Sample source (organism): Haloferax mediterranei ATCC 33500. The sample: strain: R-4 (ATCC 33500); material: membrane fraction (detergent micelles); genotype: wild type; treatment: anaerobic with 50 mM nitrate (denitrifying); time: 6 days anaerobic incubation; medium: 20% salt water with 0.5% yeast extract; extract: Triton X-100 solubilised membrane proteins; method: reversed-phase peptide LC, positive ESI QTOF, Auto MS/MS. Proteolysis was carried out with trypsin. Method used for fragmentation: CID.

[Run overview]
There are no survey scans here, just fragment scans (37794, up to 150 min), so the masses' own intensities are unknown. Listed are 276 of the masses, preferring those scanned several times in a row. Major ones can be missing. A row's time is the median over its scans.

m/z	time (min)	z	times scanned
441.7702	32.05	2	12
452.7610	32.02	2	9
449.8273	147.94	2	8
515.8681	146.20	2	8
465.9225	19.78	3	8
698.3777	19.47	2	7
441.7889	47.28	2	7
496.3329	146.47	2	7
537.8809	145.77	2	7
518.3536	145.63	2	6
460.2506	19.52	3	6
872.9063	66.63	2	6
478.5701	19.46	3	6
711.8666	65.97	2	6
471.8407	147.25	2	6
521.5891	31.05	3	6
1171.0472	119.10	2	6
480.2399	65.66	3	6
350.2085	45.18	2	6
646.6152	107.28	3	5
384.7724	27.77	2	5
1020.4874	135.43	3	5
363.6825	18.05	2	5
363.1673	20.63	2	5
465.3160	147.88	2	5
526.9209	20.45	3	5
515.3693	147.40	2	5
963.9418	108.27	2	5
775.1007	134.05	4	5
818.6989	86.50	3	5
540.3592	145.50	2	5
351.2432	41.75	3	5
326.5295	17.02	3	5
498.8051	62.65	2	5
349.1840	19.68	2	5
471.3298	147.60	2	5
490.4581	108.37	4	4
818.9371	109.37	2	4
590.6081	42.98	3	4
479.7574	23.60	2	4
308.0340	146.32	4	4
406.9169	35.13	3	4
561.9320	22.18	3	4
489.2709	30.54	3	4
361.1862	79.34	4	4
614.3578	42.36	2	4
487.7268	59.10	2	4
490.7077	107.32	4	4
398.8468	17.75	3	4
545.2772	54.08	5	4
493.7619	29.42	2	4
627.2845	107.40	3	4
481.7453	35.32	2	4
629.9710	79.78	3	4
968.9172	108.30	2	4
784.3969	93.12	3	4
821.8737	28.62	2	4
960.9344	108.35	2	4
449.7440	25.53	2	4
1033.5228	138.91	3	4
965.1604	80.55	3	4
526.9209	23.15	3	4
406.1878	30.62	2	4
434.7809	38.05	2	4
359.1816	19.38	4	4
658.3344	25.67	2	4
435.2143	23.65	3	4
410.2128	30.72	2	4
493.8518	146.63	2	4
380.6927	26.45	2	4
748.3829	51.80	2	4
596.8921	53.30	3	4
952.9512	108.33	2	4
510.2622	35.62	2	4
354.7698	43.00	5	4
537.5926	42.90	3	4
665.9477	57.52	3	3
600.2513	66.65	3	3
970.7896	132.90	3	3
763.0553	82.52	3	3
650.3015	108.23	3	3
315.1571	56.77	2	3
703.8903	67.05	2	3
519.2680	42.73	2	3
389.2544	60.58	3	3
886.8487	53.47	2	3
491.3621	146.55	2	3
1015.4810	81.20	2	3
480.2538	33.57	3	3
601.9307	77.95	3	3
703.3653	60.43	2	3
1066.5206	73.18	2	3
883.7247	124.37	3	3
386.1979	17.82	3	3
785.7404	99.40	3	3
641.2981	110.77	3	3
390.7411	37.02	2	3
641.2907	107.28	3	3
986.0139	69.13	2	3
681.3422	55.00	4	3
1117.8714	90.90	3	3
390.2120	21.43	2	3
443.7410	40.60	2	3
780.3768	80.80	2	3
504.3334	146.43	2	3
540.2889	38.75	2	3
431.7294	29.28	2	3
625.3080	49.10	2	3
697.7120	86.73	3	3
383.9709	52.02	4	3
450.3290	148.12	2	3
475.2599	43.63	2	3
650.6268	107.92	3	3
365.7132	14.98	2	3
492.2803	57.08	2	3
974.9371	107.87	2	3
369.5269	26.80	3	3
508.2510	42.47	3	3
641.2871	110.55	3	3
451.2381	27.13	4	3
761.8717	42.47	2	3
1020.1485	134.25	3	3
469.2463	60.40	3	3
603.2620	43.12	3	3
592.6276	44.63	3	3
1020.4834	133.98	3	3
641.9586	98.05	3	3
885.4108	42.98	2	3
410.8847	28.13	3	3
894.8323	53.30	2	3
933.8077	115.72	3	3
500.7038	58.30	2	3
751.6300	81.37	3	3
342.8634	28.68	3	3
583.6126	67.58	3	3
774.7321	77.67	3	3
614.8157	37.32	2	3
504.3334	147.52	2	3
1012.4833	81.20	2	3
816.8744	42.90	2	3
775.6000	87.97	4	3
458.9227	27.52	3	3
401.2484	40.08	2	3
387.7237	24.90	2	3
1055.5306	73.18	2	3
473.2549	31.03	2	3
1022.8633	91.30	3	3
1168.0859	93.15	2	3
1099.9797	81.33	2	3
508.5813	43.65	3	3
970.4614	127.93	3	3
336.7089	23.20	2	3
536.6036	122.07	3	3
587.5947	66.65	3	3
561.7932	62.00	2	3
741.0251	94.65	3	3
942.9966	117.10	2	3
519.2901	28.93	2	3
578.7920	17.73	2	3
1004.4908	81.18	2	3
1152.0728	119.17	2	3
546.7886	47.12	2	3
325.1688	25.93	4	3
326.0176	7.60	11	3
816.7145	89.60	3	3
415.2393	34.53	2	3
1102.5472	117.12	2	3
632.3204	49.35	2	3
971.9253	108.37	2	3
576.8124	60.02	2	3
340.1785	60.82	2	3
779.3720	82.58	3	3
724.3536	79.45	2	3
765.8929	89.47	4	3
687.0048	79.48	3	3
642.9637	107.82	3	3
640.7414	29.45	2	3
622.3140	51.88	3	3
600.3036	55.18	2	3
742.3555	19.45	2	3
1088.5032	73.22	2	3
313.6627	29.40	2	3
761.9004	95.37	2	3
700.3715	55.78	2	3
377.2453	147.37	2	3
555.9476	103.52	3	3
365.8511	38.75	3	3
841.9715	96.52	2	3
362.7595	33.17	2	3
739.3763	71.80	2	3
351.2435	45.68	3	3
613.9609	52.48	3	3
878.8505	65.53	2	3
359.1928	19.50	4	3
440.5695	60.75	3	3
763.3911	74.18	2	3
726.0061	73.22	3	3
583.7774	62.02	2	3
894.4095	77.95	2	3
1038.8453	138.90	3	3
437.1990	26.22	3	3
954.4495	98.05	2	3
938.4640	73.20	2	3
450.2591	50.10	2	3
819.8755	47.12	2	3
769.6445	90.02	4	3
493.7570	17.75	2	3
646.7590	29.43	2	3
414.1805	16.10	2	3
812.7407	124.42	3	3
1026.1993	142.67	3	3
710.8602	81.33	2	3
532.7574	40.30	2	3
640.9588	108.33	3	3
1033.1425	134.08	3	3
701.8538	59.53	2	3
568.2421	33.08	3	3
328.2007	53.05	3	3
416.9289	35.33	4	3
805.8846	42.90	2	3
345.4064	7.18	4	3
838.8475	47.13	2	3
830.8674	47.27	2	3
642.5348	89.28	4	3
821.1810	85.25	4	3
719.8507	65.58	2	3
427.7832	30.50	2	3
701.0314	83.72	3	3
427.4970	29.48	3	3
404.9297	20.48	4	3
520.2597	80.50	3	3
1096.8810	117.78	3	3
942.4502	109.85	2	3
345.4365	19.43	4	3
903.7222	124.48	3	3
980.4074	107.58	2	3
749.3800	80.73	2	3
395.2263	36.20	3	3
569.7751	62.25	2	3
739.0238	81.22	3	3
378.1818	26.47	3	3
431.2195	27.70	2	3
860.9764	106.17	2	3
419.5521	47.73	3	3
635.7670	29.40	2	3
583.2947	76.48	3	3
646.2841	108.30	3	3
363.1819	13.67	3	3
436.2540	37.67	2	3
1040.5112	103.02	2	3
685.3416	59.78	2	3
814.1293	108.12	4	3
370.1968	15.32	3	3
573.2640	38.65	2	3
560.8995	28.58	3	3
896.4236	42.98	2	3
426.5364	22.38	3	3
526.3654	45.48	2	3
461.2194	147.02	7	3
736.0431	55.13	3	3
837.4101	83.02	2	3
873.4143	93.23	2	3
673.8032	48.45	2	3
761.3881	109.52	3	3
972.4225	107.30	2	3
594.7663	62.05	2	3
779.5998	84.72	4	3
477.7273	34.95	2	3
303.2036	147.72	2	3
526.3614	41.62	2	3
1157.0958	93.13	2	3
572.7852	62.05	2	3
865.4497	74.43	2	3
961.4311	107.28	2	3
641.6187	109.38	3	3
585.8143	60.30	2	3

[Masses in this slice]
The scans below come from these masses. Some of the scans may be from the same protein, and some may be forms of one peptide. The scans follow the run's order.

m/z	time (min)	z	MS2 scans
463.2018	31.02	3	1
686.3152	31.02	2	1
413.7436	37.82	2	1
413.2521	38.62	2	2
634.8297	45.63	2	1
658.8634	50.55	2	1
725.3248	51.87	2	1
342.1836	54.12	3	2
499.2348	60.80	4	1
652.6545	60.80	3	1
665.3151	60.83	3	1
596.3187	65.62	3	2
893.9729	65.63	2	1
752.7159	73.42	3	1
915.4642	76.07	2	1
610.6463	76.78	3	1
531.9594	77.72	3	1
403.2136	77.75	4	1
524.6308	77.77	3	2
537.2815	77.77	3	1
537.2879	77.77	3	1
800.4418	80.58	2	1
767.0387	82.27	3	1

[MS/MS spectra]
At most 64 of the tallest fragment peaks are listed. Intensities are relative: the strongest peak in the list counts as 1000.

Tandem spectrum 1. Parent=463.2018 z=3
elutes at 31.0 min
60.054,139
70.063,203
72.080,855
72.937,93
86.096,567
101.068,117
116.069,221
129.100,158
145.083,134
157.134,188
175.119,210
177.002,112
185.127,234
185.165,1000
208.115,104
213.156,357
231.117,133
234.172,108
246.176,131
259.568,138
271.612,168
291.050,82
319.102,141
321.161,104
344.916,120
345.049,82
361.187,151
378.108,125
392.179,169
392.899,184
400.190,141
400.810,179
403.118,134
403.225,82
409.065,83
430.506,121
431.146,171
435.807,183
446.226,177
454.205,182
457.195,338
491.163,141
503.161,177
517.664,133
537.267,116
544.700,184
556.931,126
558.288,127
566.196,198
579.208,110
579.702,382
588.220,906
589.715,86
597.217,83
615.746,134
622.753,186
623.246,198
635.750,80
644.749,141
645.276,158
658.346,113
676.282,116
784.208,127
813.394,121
Suggested sequence: no confident match

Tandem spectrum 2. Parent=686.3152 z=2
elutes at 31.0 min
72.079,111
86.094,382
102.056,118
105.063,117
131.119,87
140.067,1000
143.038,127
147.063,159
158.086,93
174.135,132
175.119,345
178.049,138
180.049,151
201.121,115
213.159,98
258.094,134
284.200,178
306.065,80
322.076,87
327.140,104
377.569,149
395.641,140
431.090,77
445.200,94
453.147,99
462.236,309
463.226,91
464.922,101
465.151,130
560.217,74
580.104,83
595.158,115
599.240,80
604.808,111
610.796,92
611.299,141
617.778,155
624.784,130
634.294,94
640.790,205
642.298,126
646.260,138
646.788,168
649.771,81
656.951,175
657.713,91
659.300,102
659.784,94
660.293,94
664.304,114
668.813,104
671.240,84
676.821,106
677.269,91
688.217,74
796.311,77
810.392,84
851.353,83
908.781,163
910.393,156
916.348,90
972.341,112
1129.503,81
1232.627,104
Suggested sequence: VIAVTC[Carbamidomethyl]EDTGER and a sodium ion in place of a proton (+21.982 Da), position not fixed by the fragments (40%)
Protein: Uncharacterized protein (HFX_5081, I3R9K6), if the peptide is right
Annotated peaks:
72.079,111 <V immonium>
86.094,382 <L/I immonium>
102.056,118 <E immonium>
105.063,117 <?>
131.119,87 <?>
140.067,1000 <?>
143.038,127 <?>
147.063,159 <?>
158.086,93 <?>
174.135,132 <?>
175.119,345 <y1>
178.049,138 <?>
180.049,151 <?>
201.121,115 <?>
213.159,98 <b2>
258.094,134 <?>
284.200,178 <b3>
306.065,80 <?>
322.076,87 <?>
327.140,104 <?>
377.569,149 <?>
395.641,140 <?>
431.090,77 <?>
445.200,94 <y4-NH3>
453.147,99 <?>
462.236,309 <y4>
463.226,91 <?>
464.922,101 <?>
465.151,130 <?>
560.217,74 <?>
580.104,83 <?>
595.158,115 <?>
599.240,80 <y5>
604.808,111 <?>
610.796,92 <?>
611.299,141 <?>
617.778,155 <?>
624.784,130 <?>
634.294,94 <?>
640.790,205 <?>
642.298,126 <?>
646.260,138 <?>
646.788,168 <?>
649.771,81 <?>
656.951,175 <?>
657.713,91 <?>
659.300,102 <?>
659.784,94 <?>
660.293,94 <?>
664.304,114 <?>
668.813,104 <?>
671.240,84 <?>
676.821,106 <?>
677.269,91 <?>
688.217,74 <?>
796.311,77 <?>
810.392,84 <?>
851.353,83 <?>
908.781,163 <?>
910.393,156 <b8>
916.348,90 <?>
972.341,112 <y8-NH3>
1129.503,81 <?>
1232.627,104 <?>

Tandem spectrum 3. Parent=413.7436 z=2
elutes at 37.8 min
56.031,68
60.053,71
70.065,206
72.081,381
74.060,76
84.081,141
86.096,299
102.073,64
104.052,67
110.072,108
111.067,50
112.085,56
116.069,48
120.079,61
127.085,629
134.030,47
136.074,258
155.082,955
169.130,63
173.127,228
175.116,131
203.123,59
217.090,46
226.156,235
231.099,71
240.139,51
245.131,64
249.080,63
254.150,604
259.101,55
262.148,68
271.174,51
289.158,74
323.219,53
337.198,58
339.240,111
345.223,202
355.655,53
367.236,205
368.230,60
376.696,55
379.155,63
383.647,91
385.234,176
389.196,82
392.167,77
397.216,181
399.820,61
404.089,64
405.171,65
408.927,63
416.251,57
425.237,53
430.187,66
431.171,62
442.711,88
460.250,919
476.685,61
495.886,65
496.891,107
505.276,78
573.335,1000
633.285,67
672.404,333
Suggested sequence: GPVLN[Deamidated]GLR (99%)
Protein: Uncharacterized protein (HFX_5081, I3R9K6)
Annotated peaks:
56.031,68 <?>
60.053,71 <?>
70.065,206 <P immonium>
72.081,381 <V immonium>
74.060,76 <?>
84.081,141 <?>
86.096,299 <L/I immonium>
102.073,64 <?>
104.052,67 <?>
110.072,108 <?>
111.067,50 <?>
112.085,56 <?>
116.069,48 <?>
120.079,61 <?>
127.085,629 <a2>
134.030,47 <?>
136.074,258 <?>
155.082,955 <b2>
169.130,63 <?>
173.127,228 <?>
175.116,131 <y1>
203.123,59 <?>
217.090,46 <?>
226.156,235 <a3>
231.099,71 <?>
240.139,51 <?>
245.131,64 <?>
249.080,63 <?>
254.150,604 <b3>
259.101,55 <?>
262.148,68 <?>
271.174,51 <y2-NH3>
289.158,74 <?>
323.219,53 <?>
337.198,58 <?>
339.240,111 <a4>
345.223,202 <y3>
355.655,53 <?>
367.236,205 <b4>
368.230,60 <?>
376.696,55 <?>
379.155,63 <?>
383.647,91 <?>
385.234,176 <y7^2>
389.196,82 <?>
392.167,77 <?>
397.216,181 <?>
399.820,61 <?>
404.089,64 <?>
405.171,65 <?>
408.927,63 <?>
416.251,57 <?>
425.237,53 <PVLN[Deamidated] internal>
430.187,66 <?>
431.171,62 <?>
442.711,88 <?>
460.250,919 <y4>
476.685,61 <?>
495.886,65 <?>
496.891,107 <?>
505.276,78 <?>
573.335,1000 <y5>
633.285,67 <?>
672.404,333 <y6>

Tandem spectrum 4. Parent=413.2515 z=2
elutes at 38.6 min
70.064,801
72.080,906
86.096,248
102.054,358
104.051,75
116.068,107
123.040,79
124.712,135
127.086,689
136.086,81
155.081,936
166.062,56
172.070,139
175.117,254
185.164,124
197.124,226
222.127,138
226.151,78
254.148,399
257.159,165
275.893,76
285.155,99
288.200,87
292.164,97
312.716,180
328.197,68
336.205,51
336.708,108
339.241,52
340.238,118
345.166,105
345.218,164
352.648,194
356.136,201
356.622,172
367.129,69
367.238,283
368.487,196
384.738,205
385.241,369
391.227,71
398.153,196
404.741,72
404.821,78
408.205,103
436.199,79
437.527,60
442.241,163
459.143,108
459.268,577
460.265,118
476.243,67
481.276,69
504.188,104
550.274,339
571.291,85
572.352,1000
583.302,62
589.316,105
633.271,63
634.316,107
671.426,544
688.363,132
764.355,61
Relative to scan 3, the neutral mass is about 0.98 Da lighter. Shared peaks include that scan's b2, b3, b4, y1 and y3. Moved by the same mass, divided by the ion's charge: scan 3's y4 to 459.268, y5 to 572.352, y6 to 671.426, y7^2 to 384.738.
Suggested sequence: GPVLNGLR (99%)
Protein: Uncharacterized protein (HFX_5081, I3R9K6)
Annotated peaks:
70.064,801 <P immonium>
72.080,906 <V immonium>
86.096,248 <L/I immonium>
102.054,358 <?>
104.051,75 <?>
116.068,107 <?>
123.040,79 <?>
124.712,135 <?>
127.086,689 <a2>
136.086,81 <?>
155.081,936 <b2>
166.062,56 <?>
172.070,139 <NG internal>
175.117,254 <y1>
185.164,124 <?>
197.124,226 <?>
222.127,138 <?>
226.151,78 <a3>
254.148,399 <b3>
257.159,165 <?>
275.893,76 <?>
285.155,99 <LNG internal>
288.200,87 <y2>
292.164,97 <?>
312.716,180 <?>
328.197,68 <y3-NH3>
336.205,51 <y6^2>
336.708,108 <?>
339.241,52 <?>
340.238,118 <?>
345.166,105 <?>
345.218,164 <y3>
352.648,194 <?>
356.136,201 <?>
356.622,172 <?>
367.129,69 <?>
367.238,283 <b4>
368.487,196 <?>
384.738,205 <y7^2>
385.241,369 <?>
391.227,71 <?>
398.153,196 <?>
404.741,72 <parent-NH3^2>
404.821,78 <?>
408.205,103 <?>
436.199,79 <?>
437.527,60 <?>
442.241,163 <y4-NH3>
459.143,108 <?>
459.268,577 <y4>
460.265,118 <?>
476.243,67 <?>
481.276,69 <b5>
504.188,104 <?>
550.274,339 <?>
571.291,85 <?>
572.352,1000 <y5>
583.302,62 <?>
589.316,105 <?>
633.271,63 <?>
634.316,107 <?>
671.426,544 <y6>
688.363,132 <?>
764.355,61 <?>

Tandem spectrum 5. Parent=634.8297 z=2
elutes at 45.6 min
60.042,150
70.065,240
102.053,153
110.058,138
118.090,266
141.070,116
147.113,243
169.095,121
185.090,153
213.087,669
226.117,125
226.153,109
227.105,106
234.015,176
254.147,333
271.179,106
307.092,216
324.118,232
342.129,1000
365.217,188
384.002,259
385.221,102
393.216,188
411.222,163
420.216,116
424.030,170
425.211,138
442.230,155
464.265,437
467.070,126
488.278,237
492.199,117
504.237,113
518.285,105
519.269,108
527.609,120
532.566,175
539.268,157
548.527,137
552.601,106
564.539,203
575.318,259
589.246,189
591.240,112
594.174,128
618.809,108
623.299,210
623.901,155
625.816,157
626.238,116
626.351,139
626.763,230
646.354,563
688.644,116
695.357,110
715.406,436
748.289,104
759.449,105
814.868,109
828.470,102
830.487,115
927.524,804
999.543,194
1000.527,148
Suggested sequence: DPEPALASGLGGGK (99%)
Protein: Uncharacterized protein (HFX_5081, I3R9K6)
Annotated peaks:
60.042,150 <?>
70.065,240 <P immonium>
102.053,153 <?>
110.058,138 <?>
118.090,266 <?>
141.070,116 <?>
147.113,243 <y1>
169.095,121 <?>
185.090,153 <a2>
213.087,669 <b2>
226.117,125 <?>
226.153,109 <?>
227.105,106 <?>
234.015,176 <?>
254.147,333 <?>
271.179,106 <?>
307.092,216 <?>
324.118,232 <b3-H2O>
342.129,1000 <b3>
365.217,188 <?>
384.002,259 <?>
385.221,102 <?>
393.216,188 <?>
411.222,163 <EPAL internal>
420.216,116 <?>
424.030,170 <?>
425.211,138 <?>
442.230,155 <?>
464.265,437 <y11^2>
467.070,126 <?>
488.278,237 <y6>
492.199,117 <b5-H2O>
504.237,113 <?>
518.285,105 <?>
519.269,108 <?>
527.609,120 <?>
532.566,175 <?>
539.268,157 <?>
548.527,137 <?>
552.601,106 <?>
564.539,203 <?>
575.318,259 <y7>
589.246,189 <?>
591.240,112 <?>
594.174,128 <?>
618.809,108 <?>
623.299,210 <b6>
623.901,155 <?>
625.816,157 <parent-H2O^2>
626.238,116 <?>
626.351,139 <?>
626.763,230 <?>
646.354,563 <y8>
688.644,116 <?>
695.357,110 <?>
715.406,436 <?>
748.289,104 <?>
759.449,105 <y9>
814.868,109 <?>
828.470,102 <?>
830.487,115 <y10>
927.524,804 <y11>
999.543,194 <?>
1000.527,148 <?>

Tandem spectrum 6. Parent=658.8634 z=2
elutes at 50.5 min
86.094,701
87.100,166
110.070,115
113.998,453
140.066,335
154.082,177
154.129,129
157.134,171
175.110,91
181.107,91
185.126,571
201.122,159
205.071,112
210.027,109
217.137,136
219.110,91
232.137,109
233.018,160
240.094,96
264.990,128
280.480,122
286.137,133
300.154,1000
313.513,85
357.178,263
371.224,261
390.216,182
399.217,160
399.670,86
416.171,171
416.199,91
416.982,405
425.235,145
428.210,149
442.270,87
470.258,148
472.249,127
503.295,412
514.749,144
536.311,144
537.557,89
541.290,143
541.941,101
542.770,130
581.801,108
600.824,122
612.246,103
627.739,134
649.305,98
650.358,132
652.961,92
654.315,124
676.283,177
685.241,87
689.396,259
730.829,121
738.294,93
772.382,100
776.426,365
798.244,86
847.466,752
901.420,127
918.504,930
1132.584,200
Suggested sequence: IADVAASSVLQSR (99%)
Protein: Uncharacterized protein (HFX_5081, I3R9K6)
Annotated peaks:
86.094,701 <L/I immonium>
87.100,166 <?>
110.070,115 <?>
113.998,453 <?>
140.066,335 <?>
154.082,177 <?>
154.129,129 <?>
157.134,171 <a2>
175.110,91 <?>
181.107,91 <?>
185.126,571 <b2>
201.122,159 <?>
205.071,112 <?>
210.027,109 <?>
217.137,136 <?>
219.110,91 <?>
232.137,109 <?>
233.018,160 <?>
240.094,96 <?>
264.990,128 <?>
280.480,122 <?>
286.137,133 <ADV internal>
300.154,1000 <b3>
313.513,85 <?>
357.178,263 <ADVA internal>
371.224,261 <?>
390.216,182 <y3>
399.217,160 <b4>
399.670,86 <?>
416.171,171 <?>
416.199,91 <?>
416.982,405 <?>
425.235,145 <?>
428.210,149 <?>
442.270,87 <?>
470.258,148 <b5>
472.249,127 <?>
503.295,412 <y4>
514.749,144 <?>
536.311,144 <?>
537.557,89 <?>
541.290,143 <b6>
541.941,101 <?>
542.770,130 <?>
581.801,108 <?>
600.824,122 <?>
612.246,103 <?>
627.739,134 <?>
649.305,98 <?>
650.358,132 <parent-NH3^2>
652.961,92 <?>
654.315,124 <?>
676.283,177 <?>
685.241,87 <?>
689.396,259 <y6>
730.829,121 <?>
738.294,93 <?>
772.382,100 <?>
776.426,365 <y7>
798.244,86 <?>
847.466,752 <y8>
901.420,127 <?>
918.504,930 <y9>
1132.584,200 <y11>

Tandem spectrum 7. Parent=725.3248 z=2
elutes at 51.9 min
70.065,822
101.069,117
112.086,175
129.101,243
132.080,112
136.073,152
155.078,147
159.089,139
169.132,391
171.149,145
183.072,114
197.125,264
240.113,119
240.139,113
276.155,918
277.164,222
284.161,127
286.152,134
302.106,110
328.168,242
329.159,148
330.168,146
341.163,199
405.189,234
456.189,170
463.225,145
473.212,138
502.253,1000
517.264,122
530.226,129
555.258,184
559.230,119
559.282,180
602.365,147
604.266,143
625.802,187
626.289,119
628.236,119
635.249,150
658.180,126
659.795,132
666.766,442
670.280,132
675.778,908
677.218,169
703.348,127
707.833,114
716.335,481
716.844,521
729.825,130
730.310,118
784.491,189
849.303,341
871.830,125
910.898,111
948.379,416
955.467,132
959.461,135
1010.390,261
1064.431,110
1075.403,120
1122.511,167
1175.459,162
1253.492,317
Suggested sequence: VPGWDDYDPEEK (90%)
Protein: Uncharacterized protein (HFX_5081, I3R9K6)
Annotated peaks:
70.065,822 <P immonium>
101.069,117 <?>
112.086,175 <?>
129.101,243 <y1-H2O>
132.080,112 <?>
136.073,152 <Y immonium>
155.078,147 <?>
159.089,139 <W immonium>
169.132,391 <a2>
171.149,145 <?>
183.072,114 <?>
197.125,264 <b2>
240.113,119 <?>
240.139,113 <?>
276.155,918 <y2>
277.164,222 <?>
284.161,127 <?>
286.152,134 <?>
302.106,110 <?>
328.168,242 <?>
329.159,148 <?>
330.168,146 <?>
341.163,199 <PGW internal>
405.189,234 <?>
456.189,170 <PGWD internal>
463.225,145 <?>
473.212,138 <?>
502.253,1000 <y4>
517.264,122 <?>
530.226,129 <?>
555.258,184 <b5>
559.230,119 <?>
559.282,180 <?>
602.365,147 <?>
604.266,143 <?>
625.802,187 <?>
626.289,119 <?>
628.236,119 <?>
635.249,150 <?>
658.180,126 <?>
659.795,132 <?>
666.766,442 <y11-H2O^2>
670.280,132 <b6>
675.778,908 <y11^2>
677.218,169 <?>
703.348,127 <?>
707.833,114 <?>
716.335,481 <?>
716.844,521 <?>
729.825,130 <?>
730.310,118 <?>
784.491,189 <?>
849.303,341 <?>
871.830,125 <?>
910.898,111 <?>
948.379,416 <b8>
955.467,132 <?>
959.461,135 <?>
1010.390,261 <y8>
1064.431,110 <?>
1075.403,120 <?>
1122.511,167 <?>
1175.459,162 <?>
1253.492,317 <y10>

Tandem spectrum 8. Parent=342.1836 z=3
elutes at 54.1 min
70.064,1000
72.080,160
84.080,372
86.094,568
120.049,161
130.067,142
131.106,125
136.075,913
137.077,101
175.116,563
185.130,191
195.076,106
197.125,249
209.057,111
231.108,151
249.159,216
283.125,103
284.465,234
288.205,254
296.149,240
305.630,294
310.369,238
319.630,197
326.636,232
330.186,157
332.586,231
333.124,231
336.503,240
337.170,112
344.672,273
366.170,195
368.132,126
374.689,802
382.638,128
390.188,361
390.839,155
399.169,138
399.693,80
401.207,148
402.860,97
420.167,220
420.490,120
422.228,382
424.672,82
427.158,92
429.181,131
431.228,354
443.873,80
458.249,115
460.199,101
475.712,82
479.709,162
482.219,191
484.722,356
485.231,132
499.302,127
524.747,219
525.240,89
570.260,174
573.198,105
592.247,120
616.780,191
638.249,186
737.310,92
Suggested sequence: YLPPEVLR, carrying a potassium ion in place of a proton (+37.956 Da) at an undetermined site (85%)
Protein: Uncharacterized protein (HFX_5081, I3R9K6)
Annotated peaks:
70.064,1000 <P immonium>
72.080,160 <V immonium>
84.080,372 <?>
86.094,568 <L/I immonium>
120.049,161 <?>
130.067,142 <?>
131.106,125 <?>
136.075,913 <Y immonium>
137.077,101 <Y immonium+i>
175.116,563 <y1>
185.130,191 <?>
195.076,106 <?>
197.125,249 <?>
209.057,111 <?>
231.108,151 <?>
249.159,216 <a2>
283.125,103 <?>
284.465,234 <?>
288.205,254 <y2>
296.149,240 <?>
305.630,294 <?>
310.369,238 <?>
319.630,197 <?>
326.636,232 <?>
330.186,157 <?>
332.586,231 <?>
333.124,231 <?>
336.503,240 <parent-NH3^3>
337.170,112 <?>
344.672,273 <?>
366.170,195 <y6-NH3^2>
368.132,126 <?>
374.689,802 <y6^2>
382.638,128 <?>
390.188,361 <?>
390.839,155 <?>
399.169,138 <?>
399.693,80 <?>
401.207,148 <?>
402.860,97 <?>
420.167,220 <?>
420.490,120 <?>
422.228,382 <y7-H2O^2>
424.672,82 <?>
427.158,92 <?>
429.181,131 <?>
431.228,354 <y7^2>
443.873,80 <?>
458.249,115 <?>
460.199,101 <?>
475.712,82 <?>
479.709,162 <?>
482.219,191 <?>
484.722,356 <?>
485.231,132 <?>
499.302,127 <?>
524.747,219 <?>
525.240,89 <?>
570.260,174 <?>
573.198,105 <?>
592.247,120 <?>
616.780,191 <?>
638.249,186 <b5>
737.310,92 <b6>

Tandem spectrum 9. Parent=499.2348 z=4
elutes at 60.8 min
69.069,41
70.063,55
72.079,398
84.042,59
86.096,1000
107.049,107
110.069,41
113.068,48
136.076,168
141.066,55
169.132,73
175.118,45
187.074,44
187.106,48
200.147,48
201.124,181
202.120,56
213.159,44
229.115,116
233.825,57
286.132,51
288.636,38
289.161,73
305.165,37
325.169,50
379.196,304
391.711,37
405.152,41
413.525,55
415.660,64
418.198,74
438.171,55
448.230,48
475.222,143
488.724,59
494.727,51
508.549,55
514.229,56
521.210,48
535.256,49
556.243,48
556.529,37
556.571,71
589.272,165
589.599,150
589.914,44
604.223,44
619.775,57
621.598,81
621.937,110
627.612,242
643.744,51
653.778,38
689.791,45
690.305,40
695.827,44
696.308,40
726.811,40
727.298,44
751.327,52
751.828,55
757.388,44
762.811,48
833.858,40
Suggested sequence: IDVVDALHQPEYTGENR plus a potassium ion in place of a proton (+37.956 Da), site not determined (90%)
Protein: Uncharacterized protein (HFX_5081, I3R9K6)
Annotated peaks:
69.069,41 <?>
70.063,55 <P immonium>
72.079,398 <V immonium>
84.042,59 <E-H2O immonium>
86.096,1000 <L/I immonium>
107.049,107 <?>
110.069,41 <H immonium>
113.068,48 <?>
136.076,168 <Y immonium>
141.066,55 <?>
169.132,73 <?>
175.118,45 <y1>
187.074,44 <?>
187.106,48 <?>
200.147,48 <?>
201.124,181 <a2>
202.120,56 <?>
213.159,44 <?>
229.115,116 <b2>
233.825,57 <?>
286.132,51 <?>
288.636,38 <y5^2>
289.161,73 <y2>
305.165,37 <?>
325.169,50 <?>
379.196,304 <?>
391.711,37 <?>
405.152,41 <?>
413.525,55 <?>
415.660,64 <?>
418.198,74 <y3>
438.171,55 <?>
448.230,48 <?>
475.222,143 <y4>
488.724,59 <?>
494.727,51 <parent-H2O^4>
508.549,55 <?>
514.229,56 <?>
521.210,48 <?>
535.256,49 <?>
556.243,48 <y14^3>
556.529,37 <?>
556.571,71 <?>
589.272,165 <y15^3>
589.599,150 <?>
589.914,44 <?>
604.223,44 <?>
619.775,57 <b11-NH3^2>
621.598,81 <?>
621.937,110 <?>
627.612,242 <y16^3>
643.744,51 <?>
653.778,38 <?>
689.791,45 <?>
690.305,40 <?>
695.827,44 <?>
696.308,40 <?>
726.811,40 <y12^2>
727.298,44 <?>
751.327,52 <b13-H2O^2>
751.828,55 <b13-NH3^2>
757.388,44 <?>
762.811,48 <?>
833.858,40 <y14^2>

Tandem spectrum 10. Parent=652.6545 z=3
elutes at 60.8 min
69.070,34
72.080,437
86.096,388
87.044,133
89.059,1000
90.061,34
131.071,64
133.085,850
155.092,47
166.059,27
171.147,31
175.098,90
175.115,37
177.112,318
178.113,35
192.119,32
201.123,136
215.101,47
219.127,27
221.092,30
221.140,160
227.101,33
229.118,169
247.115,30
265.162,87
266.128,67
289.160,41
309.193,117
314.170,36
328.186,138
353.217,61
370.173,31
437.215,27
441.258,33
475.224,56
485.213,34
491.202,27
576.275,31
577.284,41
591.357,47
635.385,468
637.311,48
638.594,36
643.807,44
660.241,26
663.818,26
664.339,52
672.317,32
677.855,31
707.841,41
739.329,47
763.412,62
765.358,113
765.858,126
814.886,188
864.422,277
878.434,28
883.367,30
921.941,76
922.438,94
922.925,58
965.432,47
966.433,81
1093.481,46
Relative to scan 9, this peptide measures about 37.97 Da lighter. The peaks in common include that scan's b2, y2 and y4. Moved by the same mass, divided by the ion's charge: scan 9's y12^2 to 707.841, y14^2 to 814.886.
Suggested sequence: IDVVDALHQPEYTGENR (99%)
Protein: Uncharacterized protein (HFX_5081, I3R9K6)
Annotated peaks:
69.070,34 <?>
72.080,437 <V immonium>
86.096,388 <L/I immonium>
87.044,133 <?>
89.059,1000 <?>
90.061,34 <?>
131.071,64 <?>
133.085,850 <?>
155.092,47 <?>
166.059,27 <?>
171.147,31 <?>
175.098,90 <?>
175.115,37 <?>
177.112,318 <?>
178.113,35 <?>
192.119,32 <?>
201.123,136 <a2>
215.101,47 <?>
219.127,27 <?>
221.092,30 <?>
221.140,160 <?>
227.101,33 <?>
229.118,169 <b2>
247.115,30 <?>
265.162,87 <?>
266.128,67 <?>
289.160,41 <y2>
309.193,117 <?>
314.170,36 <DVV internal>
328.186,138 <b3>
353.217,61 <?>
370.173,31 <y6^2>
437.215,27 <DALH internal>
441.258,33 <?>
475.224,56 <y4>
485.213,34 <?>
491.202,27 <?>
576.275,31 <y5>
577.284,41 <?>
591.357,47 <?>
635.385,468 <?>
637.311,48 <?>
638.594,36 <?>
643.807,44 <?>
660.241,26 <?>
663.818,26 <y11-NH3^2>
664.339,52 <?>
672.317,32 <y11^2>
677.855,31 <?>
707.841,41 <y12^2>
739.329,47 <y6>
763.412,62 <?>
765.358,113 <y13^2>
765.858,126 <y13^2+i>
814.886,188 <y14^2>
864.422,277 <y15^2>
878.434,28 <?>
883.367,30 <?>
921.941,76 <y16^2>
922.438,94 <y16^2+i>
922.925,58 <?>
965.432,47 <y8>
966.433,81 <?>
1093.481,46 <y9>

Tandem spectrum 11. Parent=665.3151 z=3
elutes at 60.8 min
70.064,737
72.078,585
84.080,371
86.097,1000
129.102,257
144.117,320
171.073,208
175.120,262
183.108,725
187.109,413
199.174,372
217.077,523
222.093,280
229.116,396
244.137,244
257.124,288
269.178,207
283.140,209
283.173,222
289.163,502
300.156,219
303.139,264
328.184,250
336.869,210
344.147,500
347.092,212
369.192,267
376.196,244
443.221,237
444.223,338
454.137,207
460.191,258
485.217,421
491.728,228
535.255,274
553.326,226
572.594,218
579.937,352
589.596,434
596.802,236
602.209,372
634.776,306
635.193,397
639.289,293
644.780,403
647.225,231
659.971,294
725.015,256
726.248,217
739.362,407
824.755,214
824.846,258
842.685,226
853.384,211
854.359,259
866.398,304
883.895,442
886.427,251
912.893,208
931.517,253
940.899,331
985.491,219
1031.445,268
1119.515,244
Suggested sequence: no peptide assigned

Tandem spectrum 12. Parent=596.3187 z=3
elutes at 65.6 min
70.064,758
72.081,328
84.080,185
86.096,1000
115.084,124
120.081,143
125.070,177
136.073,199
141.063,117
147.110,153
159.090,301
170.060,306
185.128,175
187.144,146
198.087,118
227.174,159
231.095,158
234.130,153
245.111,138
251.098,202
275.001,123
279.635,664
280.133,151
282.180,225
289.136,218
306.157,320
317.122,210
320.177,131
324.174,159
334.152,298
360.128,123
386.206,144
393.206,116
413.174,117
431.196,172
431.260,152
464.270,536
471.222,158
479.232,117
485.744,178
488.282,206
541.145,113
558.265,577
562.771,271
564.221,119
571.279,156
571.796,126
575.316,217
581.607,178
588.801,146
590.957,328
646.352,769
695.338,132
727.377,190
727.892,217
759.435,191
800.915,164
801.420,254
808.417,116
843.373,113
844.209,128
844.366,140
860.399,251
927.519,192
Compared with scan 5, this peptide measures about 518.29 Da heavier. The peaks in common include that scan's y6, y7, y8, y9, y11 and y11^2. Moved by the same mass: that scan's b3 to 860.399 (b7 here).
Suggested sequence: WFGKDPEPALASGLGGGK (90%)
Protein: Uncharacterized protein (HFX_5081, I3R9K6)
Annotated peaks:
70.064,758 <P immonium>
72.081,328 <?>
84.080,185 <K-NH3 immonium>
86.096,1000 <L/I immonium>
115.084,124 <?>
120.081,143 <F immonium>
125.070,177 <?>
136.073,199 <?>
141.063,117 <?>
147.110,153 <?>
159.090,301 <W immonium>
170.060,306 <?>
185.128,175 <AL internal>
187.144,146 <?>
198.087,118 <?>
227.174,159 <?>
231.095,158 <?>
234.130,153 <?>
245.111,138 <?>
251.098,202 <?>
275.001,123 <?>
279.635,664 <?>
280.133,151 <?>
282.180,225 <PAL internal>
289.136,218 <?>
306.157,320 <a2>
317.122,210 <?>
320.177,131 <?>
324.174,159 <?>
334.152,298 <b2>
360.128,123 <?>
386.206,144 <?>
393.206,116 <?>
413.174,117 <?>
431.196,172 <?>
431.260,152 <y5>
464.270,536 <y11^2>
471.222,158 <?>
479.232,117 <b8^2>
485.744,178 <?>
488.282,206 <y6>
541.145,113 <?>
558.265,577 <?>
562.771,271 <b10-NH3^2>
564.221,119 <?>
571.279,156 <b10^2>
571.796,126 <?>
575.316,217 <y7>
581.607,178 <?>
588.801,146 <?>
590.957,328 <?>
646.352,769 <y8>
695.338,132 <?>
727.377,190 <y16^2>
727.892,217 <?>
759.435,191 <y9>
800.915,164 <y17^2>
801.420,254 <y17^2+i>
808.417,116 <?>
843.373,113 <b7-NH3>
844.209,128 <?>
844.366,140 <?>
860.399,251 <b7>
927.519,192 <y11>

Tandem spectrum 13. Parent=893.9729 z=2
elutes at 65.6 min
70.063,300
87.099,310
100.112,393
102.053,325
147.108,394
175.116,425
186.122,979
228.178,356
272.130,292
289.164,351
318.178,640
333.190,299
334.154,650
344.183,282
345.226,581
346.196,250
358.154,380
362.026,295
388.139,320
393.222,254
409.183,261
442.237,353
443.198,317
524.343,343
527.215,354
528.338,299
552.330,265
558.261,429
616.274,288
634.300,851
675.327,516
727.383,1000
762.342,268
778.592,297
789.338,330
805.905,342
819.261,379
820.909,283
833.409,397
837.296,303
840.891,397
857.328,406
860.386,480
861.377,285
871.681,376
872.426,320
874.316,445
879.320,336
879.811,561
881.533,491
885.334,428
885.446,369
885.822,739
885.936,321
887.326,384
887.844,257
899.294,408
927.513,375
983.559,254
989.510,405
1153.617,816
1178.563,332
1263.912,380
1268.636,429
Same neutral mass as scan 12, in a different charge state and at about the same time. The peaks in common include that scan's b2, b7, y11 and y16^2.
Suggested sequence: WFGKDPEPALASGLGGGK (90%)
Protein: Uncharacterized protein (HFX_5081, I3R9K6)
Annotated peaks:
70.063,300 <P immonium>
87.099,310 <?>
100.112,393 <?>
102.053,325 <?>
147.108,394 <?>
175.116,425 <?>
186.122,979 <y2-H2O>
228.178,356 <?>
272.130,292 <?>
289.164,351 <?>
318.178,640 <y4>
333.190,299 <FGK internal>
334.154,650 <b2>
344.183,282 <?>
345.226,581 <?>
346.196,250 <?>
358.154,380 <?>
362.026,295 <?>
388.139,320 <?>
393.222,254 <?>
409.183,261 <?>
442.237,353 <?>
443.198,317 <?>
524.343,343 <?>
527.215,354 <?>
528.338,299 <?>
552.330,265 <?>
558.261,429 <?>
616.274,288 <?>
634.300,851 <b5>
675.327,516 <?>
727.383,1000 <y16^2>
762.342,268 <?>
778.592,297 <?>
789.338,330 <?>
805.905,342 <?>
819.261,379 <?>
820.909,283 <b17^2>
833.409,397 <?>
837.296,303 <?>
840.891,397 <?>
857.328,406 <?>
860.386,480 <b7>
861.377,285 <?>
871.681,376 <?>
872.426,320 <?>
874.316,445 <?>
879.320,336 <?>
879.811,561 <?>
881.533,491 <?>
885.334,428 <?>
885.446,369 <parent-NH3^2>
885.822,739 <?>
885.936,321 <?>
887.326,384 <?>
887.844,257 <?>
899.294,408 <?>
927.513,375 <y11>
983.559,254 <?>
989.510,405 <?>
1153.617,816 <y13>
1178.563,332 <?>
1263.912,380 <?>
1268.636,429 <y14>

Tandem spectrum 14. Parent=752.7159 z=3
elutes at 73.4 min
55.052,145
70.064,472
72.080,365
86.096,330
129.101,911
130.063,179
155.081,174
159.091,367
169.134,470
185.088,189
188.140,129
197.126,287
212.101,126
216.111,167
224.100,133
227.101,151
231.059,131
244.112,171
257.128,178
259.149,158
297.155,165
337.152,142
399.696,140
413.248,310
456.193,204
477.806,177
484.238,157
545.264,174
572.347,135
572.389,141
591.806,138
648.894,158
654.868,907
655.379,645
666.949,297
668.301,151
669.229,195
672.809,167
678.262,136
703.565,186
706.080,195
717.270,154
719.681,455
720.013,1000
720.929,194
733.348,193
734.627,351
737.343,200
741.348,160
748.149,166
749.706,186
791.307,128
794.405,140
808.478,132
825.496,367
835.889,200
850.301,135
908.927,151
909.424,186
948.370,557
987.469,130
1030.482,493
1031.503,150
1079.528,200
Suggested sequence: VPGWDDYDPEEKGPVLNGLR (90%)
Protein: Uncharacterized protein (HFX_5081, I3R9K6)
Annotated peaks:
55.052,145 <?>
70.064,472 <P immonium>
72.080,365 <V immonium>
86.096,330 <L/I immonium>
129.101,911 <?>
130.063,179 <?>
155.081,174 <?>
159.091,367 <W immonium>
169.134,470 <a2>
185.088,189 <?>
188.140,129 <?>
197.126,287 <b2>
212.101,126 <?>
216.111,167 <?>
224.100,133 <?>
227.101,151 <?>
231.059,131 <?>
244.112,171 <?>
257.128,178 <?>
259.149,158 <?>
297.155,165 <?>
337.152,142 <?>
399.696,140 <?>
413.248,310 <y8^2>
456.193,204 <?>
477.806,177 <?>
484.238,157 <PEEK internal>
545.264,174 <?>
572.347,135 <y5>
572.389,141 <?>
591.806,138 <?>
648.894,158 <?>
654.868,907 <y12^2>
655.379,645 <?>
666.949,297 <?>
668.301,151 <?>
669.229,195 <?>
672.809,167 <?>
678.262,136 <?>
703.565,186 <?>
706.080,195 <?>
717.270,154 <?>
719.681,455 <?>
720.013,1000 <?>
720.929,194 <?>
733.348,193 <?>
734.627,351 <?>
737.343,200 <?>
741.348,160 <?>
748.149,166 <?>
749.706,186 <?>
791.307,128 <?>
794.405,140 <?>
808.478,132 <y8-NH3>
825.496,367 <y8>
835.889,200 <?>
850.301,135 <?>
908.927,151 <y16^2>
909.424,186 <y16^2+i>
948.370,557 <b8>
987.469,130 <?>
1030.482,493 <y18^2>
1031.503,150 <?>
1079.528,200 <?>

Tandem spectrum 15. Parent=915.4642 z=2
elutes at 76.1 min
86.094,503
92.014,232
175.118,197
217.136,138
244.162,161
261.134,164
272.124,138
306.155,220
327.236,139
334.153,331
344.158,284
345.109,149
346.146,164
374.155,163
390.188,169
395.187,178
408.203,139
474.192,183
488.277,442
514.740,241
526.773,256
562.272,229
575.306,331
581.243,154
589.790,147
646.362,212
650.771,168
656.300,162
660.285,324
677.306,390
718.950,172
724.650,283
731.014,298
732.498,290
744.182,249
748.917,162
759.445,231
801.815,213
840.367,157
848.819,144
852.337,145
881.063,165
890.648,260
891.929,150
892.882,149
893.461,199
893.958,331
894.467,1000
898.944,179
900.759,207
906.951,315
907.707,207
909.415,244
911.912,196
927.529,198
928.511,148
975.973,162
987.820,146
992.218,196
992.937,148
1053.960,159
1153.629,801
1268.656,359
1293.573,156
Suggested sequence: WFGK[Carbamyl]DPEPALASGLGGGK (40%)
Protein: Uncharacterized protein (HFX_5081, I3R9K6), if the peptide is right
Annotated peaks:
86.094,503 <L/I immonium>
92.014,232 <?>
175.118,197 <?>
217.136,138 <?>
244.162,161 <?>
261.134,164 <?>
272.124,138 <?>
306.155,220 <a2>
327.236,139 <?>
334.153,331 <b2>
344.158,284 <GK[Carbamyl]D internal>
345.109,149 <?>
346.146,164 <?>
374.155,163 <?>
390.188,169 <?>
395.187,178 <?>
408.203,139 <?>
474.192,183 <?>
488.277,442 <y6>
514.740,241 <?>
526.773,256 <?>
562.272,229 <b4>
575.306,331 <y7>
581.243,154 <?>
589.790,147 <?>
646.362,212 <y8>
650.771,168 <?>
656.300,162 <?>
660.285,324 <b5-NH3>
677.306,390 <b5>
718.950,172 <?>
724.650,283 <?>
731.014,298 <?>
732.498,290 <?>
744.182,249 <?>
748.917,162 <?>
759.445,231 <y9>
801.815,213 <?>
840.367,157 <?>
848.819,144 <?>
852.337,145 <?>
881.063,165 <?>
890.648,260 <?>
891.929,150 <?>
892.882,149 <?>
893.461,199 <?>
893.958,331 <?>
894.467,1000 <?>
898.944,179 <?>
900.759,207 <?>
906.951,315 <parent-NH3^2>
907.707,207 <?>
909.415,244 <?>
911.912,196 <?>
927.529,198 <y11>
928.511,148 <?>
975.973,162 <?>
987.820,146 <?>
992.218,196 <?>
992.937,148 <?>
1053.960,159 <?>
1153.629,801 <y13>
1268.656,359 <y14>
1293.573,156 <?>

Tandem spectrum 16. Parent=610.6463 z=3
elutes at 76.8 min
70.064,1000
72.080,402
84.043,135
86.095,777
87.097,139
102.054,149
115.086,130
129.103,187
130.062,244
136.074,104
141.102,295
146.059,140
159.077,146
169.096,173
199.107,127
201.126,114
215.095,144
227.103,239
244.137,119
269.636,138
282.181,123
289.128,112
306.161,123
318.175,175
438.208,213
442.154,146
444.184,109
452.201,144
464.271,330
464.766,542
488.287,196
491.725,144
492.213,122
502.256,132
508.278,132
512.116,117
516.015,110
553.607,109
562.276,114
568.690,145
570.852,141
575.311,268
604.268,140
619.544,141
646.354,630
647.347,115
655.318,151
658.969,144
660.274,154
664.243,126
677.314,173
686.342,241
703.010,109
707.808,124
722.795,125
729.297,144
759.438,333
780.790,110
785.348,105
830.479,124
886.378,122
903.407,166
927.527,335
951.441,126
Relative to scan 12, this peptide measures about 42.98 Da heavier. The peaks in common include that scan's y6, y7, y8, y9, y11 and y11^2.
Suggested sequence: [Carbamyl]-WFGKDPEPALASGLGGGK (55%) or WFGK[Carbamyl]DPEPALASGLGGGK (30%)
Too few site-determining ions to place the modification firmly.
Protein: Uncharacterized protein (HFX_5081, I3R9K6)
Annotated peaks (first sequence):
70.064,1000 <P immonium>
72.080,402 <?>
84.043,135 <E-H2O immonium>
86.095,777 <L/I immonium>
87.097,139 <?>
102.054,149 <E immonium>
115.086,130 <?>
129.103,187 <y1-H2O>
130.062,244 <?>
136.074,104 <?>
141.102,295 <?>
146.059,140 <?>
159.077,146 <AS internal>
169.096,173 <?>
199.107,127 <PE-CO internal>
201.126,114 <?>
215.095,144 <?>
227.103,239 <PE internal>
244.137,119 <?>
269.636,138 <?>
282.181,123 <PAL internal>
289.128,112 <?>
306.161,123 <?>
318.175,175 <y4>
438.208,213 <?>
442.154,146 <?>
444.184,109 <?>
452.201,144 <b7^2>
464.271,330 <y11^2>
464.766,542 <?>
488.287,196 <y6>
491.725,144 <b8-H2O^2>
492.213,122 <b8-NH3^2>
502.256,132 <?>
508.278,132 <PEPAL internal>
512.116,117 <?>
516.015,110 <?>
553.607,109 <?>
562.276,114 <b4>
568.690,145 <?>
570.852,141 <?>
575.311,268 <y7>
604.268,140 <?>
619.544,141 <?>
646.354,630 <y8>
647.347,115 <?>
655.318,151 <?>
658.969,144 <?>
660.274,154 <b5-NH3>
664.243,126 <?>
677.314,173 <b5>
686.342,241 <?>
703.010,109 <?>
707.808,124 <?>
722.795,125 <?>
729.297,144 <?>
759.438,333 <y9>
780.790,110 <?>
785.348,105 <?>
830.479,124 <y10>
886.378,122 <b7-NH3>
903.407,166 <b7>
927.527,335 <y11>
951.441,126 <?>

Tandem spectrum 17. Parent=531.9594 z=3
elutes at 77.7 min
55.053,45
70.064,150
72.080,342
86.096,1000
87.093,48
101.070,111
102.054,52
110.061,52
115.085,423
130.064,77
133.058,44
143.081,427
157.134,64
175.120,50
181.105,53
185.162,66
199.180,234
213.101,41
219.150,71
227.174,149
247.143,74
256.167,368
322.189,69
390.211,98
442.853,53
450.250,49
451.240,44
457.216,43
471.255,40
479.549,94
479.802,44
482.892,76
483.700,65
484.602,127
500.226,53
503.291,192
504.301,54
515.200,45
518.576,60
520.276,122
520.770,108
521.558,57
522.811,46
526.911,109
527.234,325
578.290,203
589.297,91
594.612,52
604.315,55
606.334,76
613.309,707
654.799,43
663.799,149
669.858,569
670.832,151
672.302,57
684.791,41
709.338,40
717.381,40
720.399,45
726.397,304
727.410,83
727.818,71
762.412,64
Suggested sequence: unassigned

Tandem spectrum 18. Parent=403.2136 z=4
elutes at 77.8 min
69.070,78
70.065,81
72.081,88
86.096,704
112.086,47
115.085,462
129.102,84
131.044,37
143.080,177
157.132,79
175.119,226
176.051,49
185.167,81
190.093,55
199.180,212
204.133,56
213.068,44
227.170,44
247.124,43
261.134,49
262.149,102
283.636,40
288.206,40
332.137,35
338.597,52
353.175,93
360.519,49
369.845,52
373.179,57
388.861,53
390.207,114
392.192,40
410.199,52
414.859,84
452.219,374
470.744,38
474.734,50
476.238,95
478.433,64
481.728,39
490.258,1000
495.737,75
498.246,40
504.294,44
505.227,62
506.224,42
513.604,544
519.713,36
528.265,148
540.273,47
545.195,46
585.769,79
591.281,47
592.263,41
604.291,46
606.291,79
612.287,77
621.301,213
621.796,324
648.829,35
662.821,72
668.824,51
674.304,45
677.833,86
Suggested sequence: AALIADVAASSVLQSR + a calcium ion in place of two protons (+37.947 Da) (site open) (40%)
Protein: Uncharacterized protein (HFX_5081, I3R9K6), if the peptide is right
Annotated peaks:
69.070,78 <?>
70.065,81 <?>
72.081,88 <V immonium>
86.096,704 <L/I immonium>
112.086,47 <R-NH3 immonium>
115.085,462 <a2>
129.102,84 <?>
131.044,37 <?>
143.080,177 <b2>
157.132,79 <?>
175.119,226 <y1>
176.051,49 <?>
185.167,81 <?>
190.093,55 <?>
199.180,212 <?>
204.133,56 <?>
213.068,44 <?>
227.170,44 <?>
247.124,43 <?>
261.134,49 <?>
262.149,102 <y2>
283.636,40 <?>
288.206,40 <?>
332.137,35 <?>
338.597,52 <?>
353.175,93 <?>
360.519,49 <?>
369.845,52 <?>
373.179,57 <y3-NH3>
388.861,53 <?>
390.207,114 <y3>
392.192,40 <?>
410.199,52 <?>
414.859,84 <?>
452.219,374 <?>
470.744,38 <?>
474.734,50 <?>
476.238,95 <?>
478.433,64 <?>
481.728,39 <?>
490.258,1000 <?>
495.737,75 <?>
498.246,40 <?>
504.294,44 <?>
505.227,62 <?>
506.224,42 <?>
513.604,544 <?>
519.713,36 <?>
528.265,148 <?>
540.273,47 <?>
545.195,46 <?>
585.769,79 <y11^2>
591.281,47 <?>
592.263,41 <?>
604.291,46 <?>
606.291,79 <?>
612.287,77 <y12-H2O^2>
621.301,213 <y12^2>
621.796,324 <?>
648.829,35 <?>
662.821,72 <?>
668.824,51 <y13-H2O^2>
674.304,45 <b7-H2O>
677.833,86 <y13^2>

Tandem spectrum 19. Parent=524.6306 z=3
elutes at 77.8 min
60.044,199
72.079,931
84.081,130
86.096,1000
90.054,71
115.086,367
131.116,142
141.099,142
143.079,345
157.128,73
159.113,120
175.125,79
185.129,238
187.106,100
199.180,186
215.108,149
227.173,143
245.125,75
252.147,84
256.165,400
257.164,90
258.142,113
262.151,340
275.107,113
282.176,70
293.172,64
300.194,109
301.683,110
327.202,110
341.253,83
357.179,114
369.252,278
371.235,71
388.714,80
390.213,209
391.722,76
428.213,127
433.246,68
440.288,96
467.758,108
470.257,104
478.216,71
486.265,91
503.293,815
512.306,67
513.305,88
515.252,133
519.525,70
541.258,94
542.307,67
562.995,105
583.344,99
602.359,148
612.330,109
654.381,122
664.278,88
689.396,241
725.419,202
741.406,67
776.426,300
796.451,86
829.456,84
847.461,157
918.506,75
Relative to scan 6, this peptide measures about 255.16 Da heavier. Recurring here: scan 6's y3, y4, y6, y7, y8 and y9. Moved by the same mass: that scan's b2 to 440.288 (b5 here), b4 to 654.381 (b7 here), b5 to 725.419 (b8 here), b6 to 796.451 (b9 here).
Suggested sequence: AALIADVAASSVLQSR (99%)
Protein: Uncharacterized protein (HFX_5081, I3R9K6)
Annotated peaks:
60.044,199 <S immonium>
72.079,931 <V immonium>
84.081,130 <?>
86.096,1000 <L/I immonium>
90.054,71 <?>
115.086,367 <a2>
131.116,142 <?>
141.099,142 <?>
143.079,345 <b2>
157.128,73 <?>
159.113,120 <SV-CO internal>
175.125,79 <?>
185.129,238 <AL internal>
187.106,100 <SV internal>
199.180,186 <?>
215.108,149 <?>
227.173,143 <?>
245.125,75 <y2-NH3>
252.147,84 <y4^2>
256.165,400 <b3>
257.164,90 <?>
258.142,113 <?>
262.151,340 <y2>
275.107,113 <?>
282.176,70 <?>
293.172,64 <y5-NH3^2>
300.194,109 <SVL internal>
301.683,110 <y5^2>
327.202,110 <?>
341.253,83 <a4>
357.179,114 <ADVA internal>
369.252,278 <b4>
371.235,71 <?>
388.714,80 <y7^2>
390.213,209 <y3>
391.722,76 <?>
428.213,127 <?>
433.246,68 <?>
440.288,96 <b5>
467.758,108 <?>
470.257,104 <?>
478.216,71 <?>
486.265,91 <y4-NH3>
503.293,815 <y4>
512.306,67 <?>
513.305,88 <?>
515.252,133 <?>
519.525,70 <?>
541.258,94 <?>
542.307,67 <?>
562.995,105 <?>
583.344,99 <?>
602.359,148 <y5>
612.330,109 <?>
654.381,122 <b7>
664.278,88 <?>
689.396,241 <y6>
725.419,202 <b8>
741.406,67 <?>
776.426,300 <y7>
796.451,86 <b9>
829.456,84 <y8-H2O>
847.461,157 <y8>
918.506,75 <y9>

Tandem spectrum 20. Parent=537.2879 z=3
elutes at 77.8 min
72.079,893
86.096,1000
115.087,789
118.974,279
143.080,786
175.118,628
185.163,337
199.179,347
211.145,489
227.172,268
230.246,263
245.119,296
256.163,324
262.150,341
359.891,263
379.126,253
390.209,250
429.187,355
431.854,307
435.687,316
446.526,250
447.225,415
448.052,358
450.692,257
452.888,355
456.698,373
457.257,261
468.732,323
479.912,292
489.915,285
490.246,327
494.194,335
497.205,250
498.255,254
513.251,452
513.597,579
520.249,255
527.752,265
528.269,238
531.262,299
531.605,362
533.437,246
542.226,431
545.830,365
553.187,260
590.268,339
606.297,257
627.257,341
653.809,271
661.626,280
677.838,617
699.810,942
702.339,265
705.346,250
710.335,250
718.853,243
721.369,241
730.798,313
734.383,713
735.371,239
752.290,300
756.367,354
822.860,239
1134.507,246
Suggested sequence: not identified

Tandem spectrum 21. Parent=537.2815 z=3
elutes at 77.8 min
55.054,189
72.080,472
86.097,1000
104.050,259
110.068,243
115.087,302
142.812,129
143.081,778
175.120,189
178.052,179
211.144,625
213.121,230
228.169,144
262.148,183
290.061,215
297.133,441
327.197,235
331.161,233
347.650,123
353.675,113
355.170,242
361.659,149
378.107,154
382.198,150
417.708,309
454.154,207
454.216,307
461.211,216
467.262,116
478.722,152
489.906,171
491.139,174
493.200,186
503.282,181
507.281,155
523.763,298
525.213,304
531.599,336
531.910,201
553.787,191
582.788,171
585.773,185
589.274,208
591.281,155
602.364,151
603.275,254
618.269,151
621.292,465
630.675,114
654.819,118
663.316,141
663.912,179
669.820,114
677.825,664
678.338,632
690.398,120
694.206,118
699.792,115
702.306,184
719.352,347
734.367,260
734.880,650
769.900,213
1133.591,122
Compared with scan 19, the neutral mass is about 37.95 Da heavier. Recurring here: that scan's b2, y2 and y5.
Suggested sequence: AALIADVAASSVLQSR and a calcium ion in place of two protons (+37.947 Da), position not fixed by the fragments (90%)
Protein: Uncharacterized protein (HFX_5081, I3R9K6)
Annotated peaks:
55.054,189 <?>
72.080,472 <V immonium>
86.097,1000 <L/I immonium>
104.050,259 <?>
110.068,243 <?>
115.087,302 <a2>
142.812,129 <?>
143.081,778 <b2>
175.120,189 <y1>
178.052,179 <?>
211.144,625 <?>
213.121,230 <?>
228.169,144 <a3>
262.148,183 <y2>
290.061,215 <?>
297.133,441 <?>
327.197,235 <?>
331.161,233 <?>
347.650,123 <?>
353.675,113 <?>
355.170,242 <?>
361.659,149 <?>
378.107,154 <?>
382.198,150 <?>
417.708,309 <?>
454.154,207 <?>
454.216,307 <?>
461.211,216 <?>
467.262,116 <?>
478.722,152 <?>
489.906,171 <?>
491.139,174 <?>
493.200,186 <?>
503.282,181 <?>
507.281,155 <?>
523.763,298 <?>
525.213,304 <?>
531.599,336 <parent-NH3^3>
531.910,201 <?>
553.787,191 <?>
582.788,171 <?>
585.773,185 <y11^2>
589.274,208 <?>
591.281,155 <?>
602.364,151 <y5>
603.275,254 <?>
618.269,151 <?>
621.292,465 <y12^2>
630.675,114 <?>
654.819,118 <?>
663.316,141 <?>
663.912,179 <?>
669.820,114 <?>
677.825,664 <y13^2>
678.338,632 <?>
690.398,120 <?>
694.206,118 <?>
699.792,115 <?>
702.306,184 <?>
719.352,347 <?>
734.367,260 <y14^2>
734.880,650 <?>
769.900,213 <y15^2>
1133.591,122 <?>

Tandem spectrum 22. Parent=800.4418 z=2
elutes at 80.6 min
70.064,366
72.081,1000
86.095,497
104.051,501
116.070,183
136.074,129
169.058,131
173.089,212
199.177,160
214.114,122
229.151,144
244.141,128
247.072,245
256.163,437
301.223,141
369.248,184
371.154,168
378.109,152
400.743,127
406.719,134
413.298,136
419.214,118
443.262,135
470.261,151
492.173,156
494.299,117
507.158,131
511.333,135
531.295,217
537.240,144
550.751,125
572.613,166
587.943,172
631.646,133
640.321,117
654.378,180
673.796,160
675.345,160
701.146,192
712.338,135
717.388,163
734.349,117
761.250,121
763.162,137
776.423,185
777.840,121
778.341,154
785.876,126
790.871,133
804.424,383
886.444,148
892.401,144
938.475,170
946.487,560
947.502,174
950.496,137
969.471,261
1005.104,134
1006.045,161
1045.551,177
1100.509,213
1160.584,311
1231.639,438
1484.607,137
Against scan 19, this peptide measures about 28.00 Da heavier. The peaks in common include that scan's b3, b4 and b7. Moved by the same mass: scan 19's y4 to 531.295, y6 to 717.388, y7 to 804.424, y9 to 946.487.
Suggested sequence: AALIADVAASSVLQS[Formyl]R (75%) or AALIADVAASS[Formyl]VLQSR (10%)
Too few site-determining ions to place the modification firmly.
Protein: Uncharacterized protein (HFX_5081, I3R9K6)
Annotated peaks (first sequence):
70.064,366 <?>
72.081,1000 <V immonium>
86.095,497 <L/I immonium>
104.051,501 <?>
116.070,183 <?>
136.074,129 <?>
169.058,131 <?>
173.089,212 <?>
199.177,160 <?>
214.114,122 <?>
229.151,144 <?>
244.141,128 <?>
247.072,245 <?>
256.163,437 <b3>
301.223,141 <?>
369.248,184 <b4>
371.154,168 <?>
378.109,152 <?>
400.743,127 <?>
406.719,134 <?>
413.298,136 <?>
419.214,118 <?>
443.262,135 <?>
470.261,151 <?>
492.173,156 <?>
494.299,117 <?>
507.158,131 <?>
511.333,135 <?>
531.295,217 <y4>
537.240,144 <?>
550.751,125 <?>
572.613,166 <?>
587.943,172 <?>
631.646,133 <?>
640.321,117 <?>
654.378,180 <b7>
673.796,160 <?>
675.345,160 <?>
701.146,192 <?>
712.338,135 <?>
717.388,163 <y6>
734.349,117 <?>
761.250,121 <?>
763.162,137 <?>
776.423,185 <?>
777.840,121 <?>
778.341,154 <?>
785.876,126 <?>
790.871,133 <?>
804.424,383 <y7>
886.444,148 <?>
892.401,144 <?>
938.475,170 <?>
946.487,560 <y9>
947.502,174 <?>
950.496,137 <?>
969.471,261 <?>
1005.104,134 <?>
1006.045,161 <?>
1045.551,177 <y10>
1100.509,213 <?>
1160.584,311 <y11>
1231.639,438 <y12>
1484.607,137 <?>

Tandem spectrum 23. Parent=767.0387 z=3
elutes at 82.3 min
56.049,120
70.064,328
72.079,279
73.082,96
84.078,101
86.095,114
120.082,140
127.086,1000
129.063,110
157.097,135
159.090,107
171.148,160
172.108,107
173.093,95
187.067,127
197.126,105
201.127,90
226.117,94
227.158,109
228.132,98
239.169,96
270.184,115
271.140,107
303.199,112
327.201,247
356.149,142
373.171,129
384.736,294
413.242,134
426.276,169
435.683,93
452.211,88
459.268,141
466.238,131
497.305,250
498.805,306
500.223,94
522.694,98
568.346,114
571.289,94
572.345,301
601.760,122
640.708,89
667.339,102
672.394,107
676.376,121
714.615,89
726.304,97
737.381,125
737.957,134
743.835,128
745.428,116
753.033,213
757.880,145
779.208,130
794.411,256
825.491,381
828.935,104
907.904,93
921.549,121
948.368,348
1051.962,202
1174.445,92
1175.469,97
Suggested sequence: VPGWDDYDPEEK[Carbamyl]GPVLNGLR (40%)
Protein: Uncharacterized protein (HFX_5081, I3R9K6), if the peptide is right
Annotated peaks:
56.049,120 <?>
70.064,328 <P immonium>
72.079,279 <V immonium>
73.082,96 <?>
84.078,101 <?>
86.095,114 <L/I immonium>
120.082,140 <?>
127.086,1000 <?>
129.063,110 <?>
157.097,135 <?>
159.090,107 <W immonium>
171.148,160 <?>
172.108,107 <?>
173.093,95 <?>
187.067,127 <?>
197.126,105 <b2>
201.127,90 <?>
226.117,94 <?>
227.158,109 <?>
228.132,98 <?>
239.169,96 <?>
270.184,115 <?>
271.140,107 <?>
303.199,112 <?>
327.201,247 <VLN internal>
356.149,142 <?>
373.171,129 <?>
384.736,294 <y7^2>
413.242,134 <y8^2>
426.276,169 <?>
435.683,93 <?>
452.211,88 <?>
459.268,141 <y4>
466.238,131 <?>
497.305,250 <?>
498.805,306 <y9^2>
500.223,94 <?>
522.694,98 <?>
568.346,114 <?>
571.289,94 <?>
572.345,301 <y5>
601.760,122 <?>
640.708,89 <?>
667.339,102 <?>
672.394,107 <?>
676.376,121 <y12^2>
714.615,89 <?>
726.304,97 <?>
737.381,125 <?>
737.957,134 <?>
743.835,128 <?>
745.428,116 <?>
753.033,213 <?>
757.880,145 <?>
779.208,130 <?>
794.411,256 <?>
825.491,381 <y8>
828.935,104 <?>
907.904,93 <?>
921.549,121 <?>
948.368,348 <b8>
1051.962,202 <?>
1174.445,92 <b10>
1175.469,97 <?>

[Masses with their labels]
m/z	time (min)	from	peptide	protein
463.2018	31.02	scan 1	no label	-
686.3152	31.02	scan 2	VIAVTC[Carbamidomethyl]EDTGER with a sodium ion in place of a proton (+21.982 Da); the site is not settled (only a guess)	Uncharacterized protein (I3R9K6), if the peptide is right
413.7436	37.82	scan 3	GPVLN[Deamidated]GLR	Uncharacterized protein (I3R9K6)
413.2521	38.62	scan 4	GPVLNGLR	Uncharacterized protein (I3R9K6)
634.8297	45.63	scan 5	DPEPALASGLGGGK	Uncharacterized protein (I3R9K6)
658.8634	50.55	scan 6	IADVAASSVLQSR	Uncharacterized protein (I3R9K6)
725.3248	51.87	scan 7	VPGWDDYDPEEK	Uncharacterized protein (I3R9K6)
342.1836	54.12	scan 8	YLPPEVLR and a potassium ion in place of a proton (+37.956 Da), position not fixed by the fragments	Uncharacterized protein (I3R9K6)
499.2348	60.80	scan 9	IDVVDALHQPEYTGENR, carrying a potassium ion in place of a proton (+37.956 Da) at an undetermined site	Uncharacterized protein (I3R9K6)
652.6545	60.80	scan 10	IDVVDALHQPEYTGENR	Uncharacterized protein (I3R9K6)
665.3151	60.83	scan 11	no label	-
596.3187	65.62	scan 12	WFGKDPEPALASGLGGGK	Uncharacterized protein (I3R9K6)
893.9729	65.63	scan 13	WFGKDPEPALASGLGGGK	Uncharacterized protein (I3R9K6)
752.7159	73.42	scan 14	VPGWDDYDPEEKGPVLNGLR	Uncharacterized protein (I3R9K6)
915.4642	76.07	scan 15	WFGK[Carbamyl]DPEPALASGLGGGK (only a guess)	Uncharacterized protein (I3R9K6), if the peptide is right
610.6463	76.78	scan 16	[Carbamyl]-WFGKDPEPALASGLGGGK (site uncertain)	Uncharacterized protein (I3R9K6)
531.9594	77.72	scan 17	no label	-
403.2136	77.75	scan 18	AALIADVAASSVLQSR with a calcium ion in place of two protons (+37.947 Da) (unlocalised) (only a guess)	Uncharacterized protein (I3R9K6), if the peptide is right
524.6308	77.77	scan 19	AALIADVAASSVLQSR	Uncharacterized protein (I3R9K6)
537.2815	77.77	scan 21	AALIADVAASSVLQSR with a calcium ion in place of two protons (+37.947 Da); the site is not settled	Uncharacterized protein (I3R9K6)
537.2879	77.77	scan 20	no label	-
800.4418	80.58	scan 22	AALIADVAASSVLQS[Formyl]R (site uncertain)	Uncharacterized protein (I3R9K6)
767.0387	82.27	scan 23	VPGWDDYDPEEK[Carbamyl]GPVLNGLR (only a guess)	Uncharacterized protein (I3R9K6), if the peptide is right

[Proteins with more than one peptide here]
- Scans 3, 4, 5, 6, 7, 8, 9, 10, 12, 13, 14, 16, 19, 21 and 22: 9 peptides of Uncharacterized protein (HFX_5081, I3R9K6). These scans cover residues 3-19, 74-99 and 241-276 of its 327 residues. Scans 2, 15, 18 and 23 may belong here too.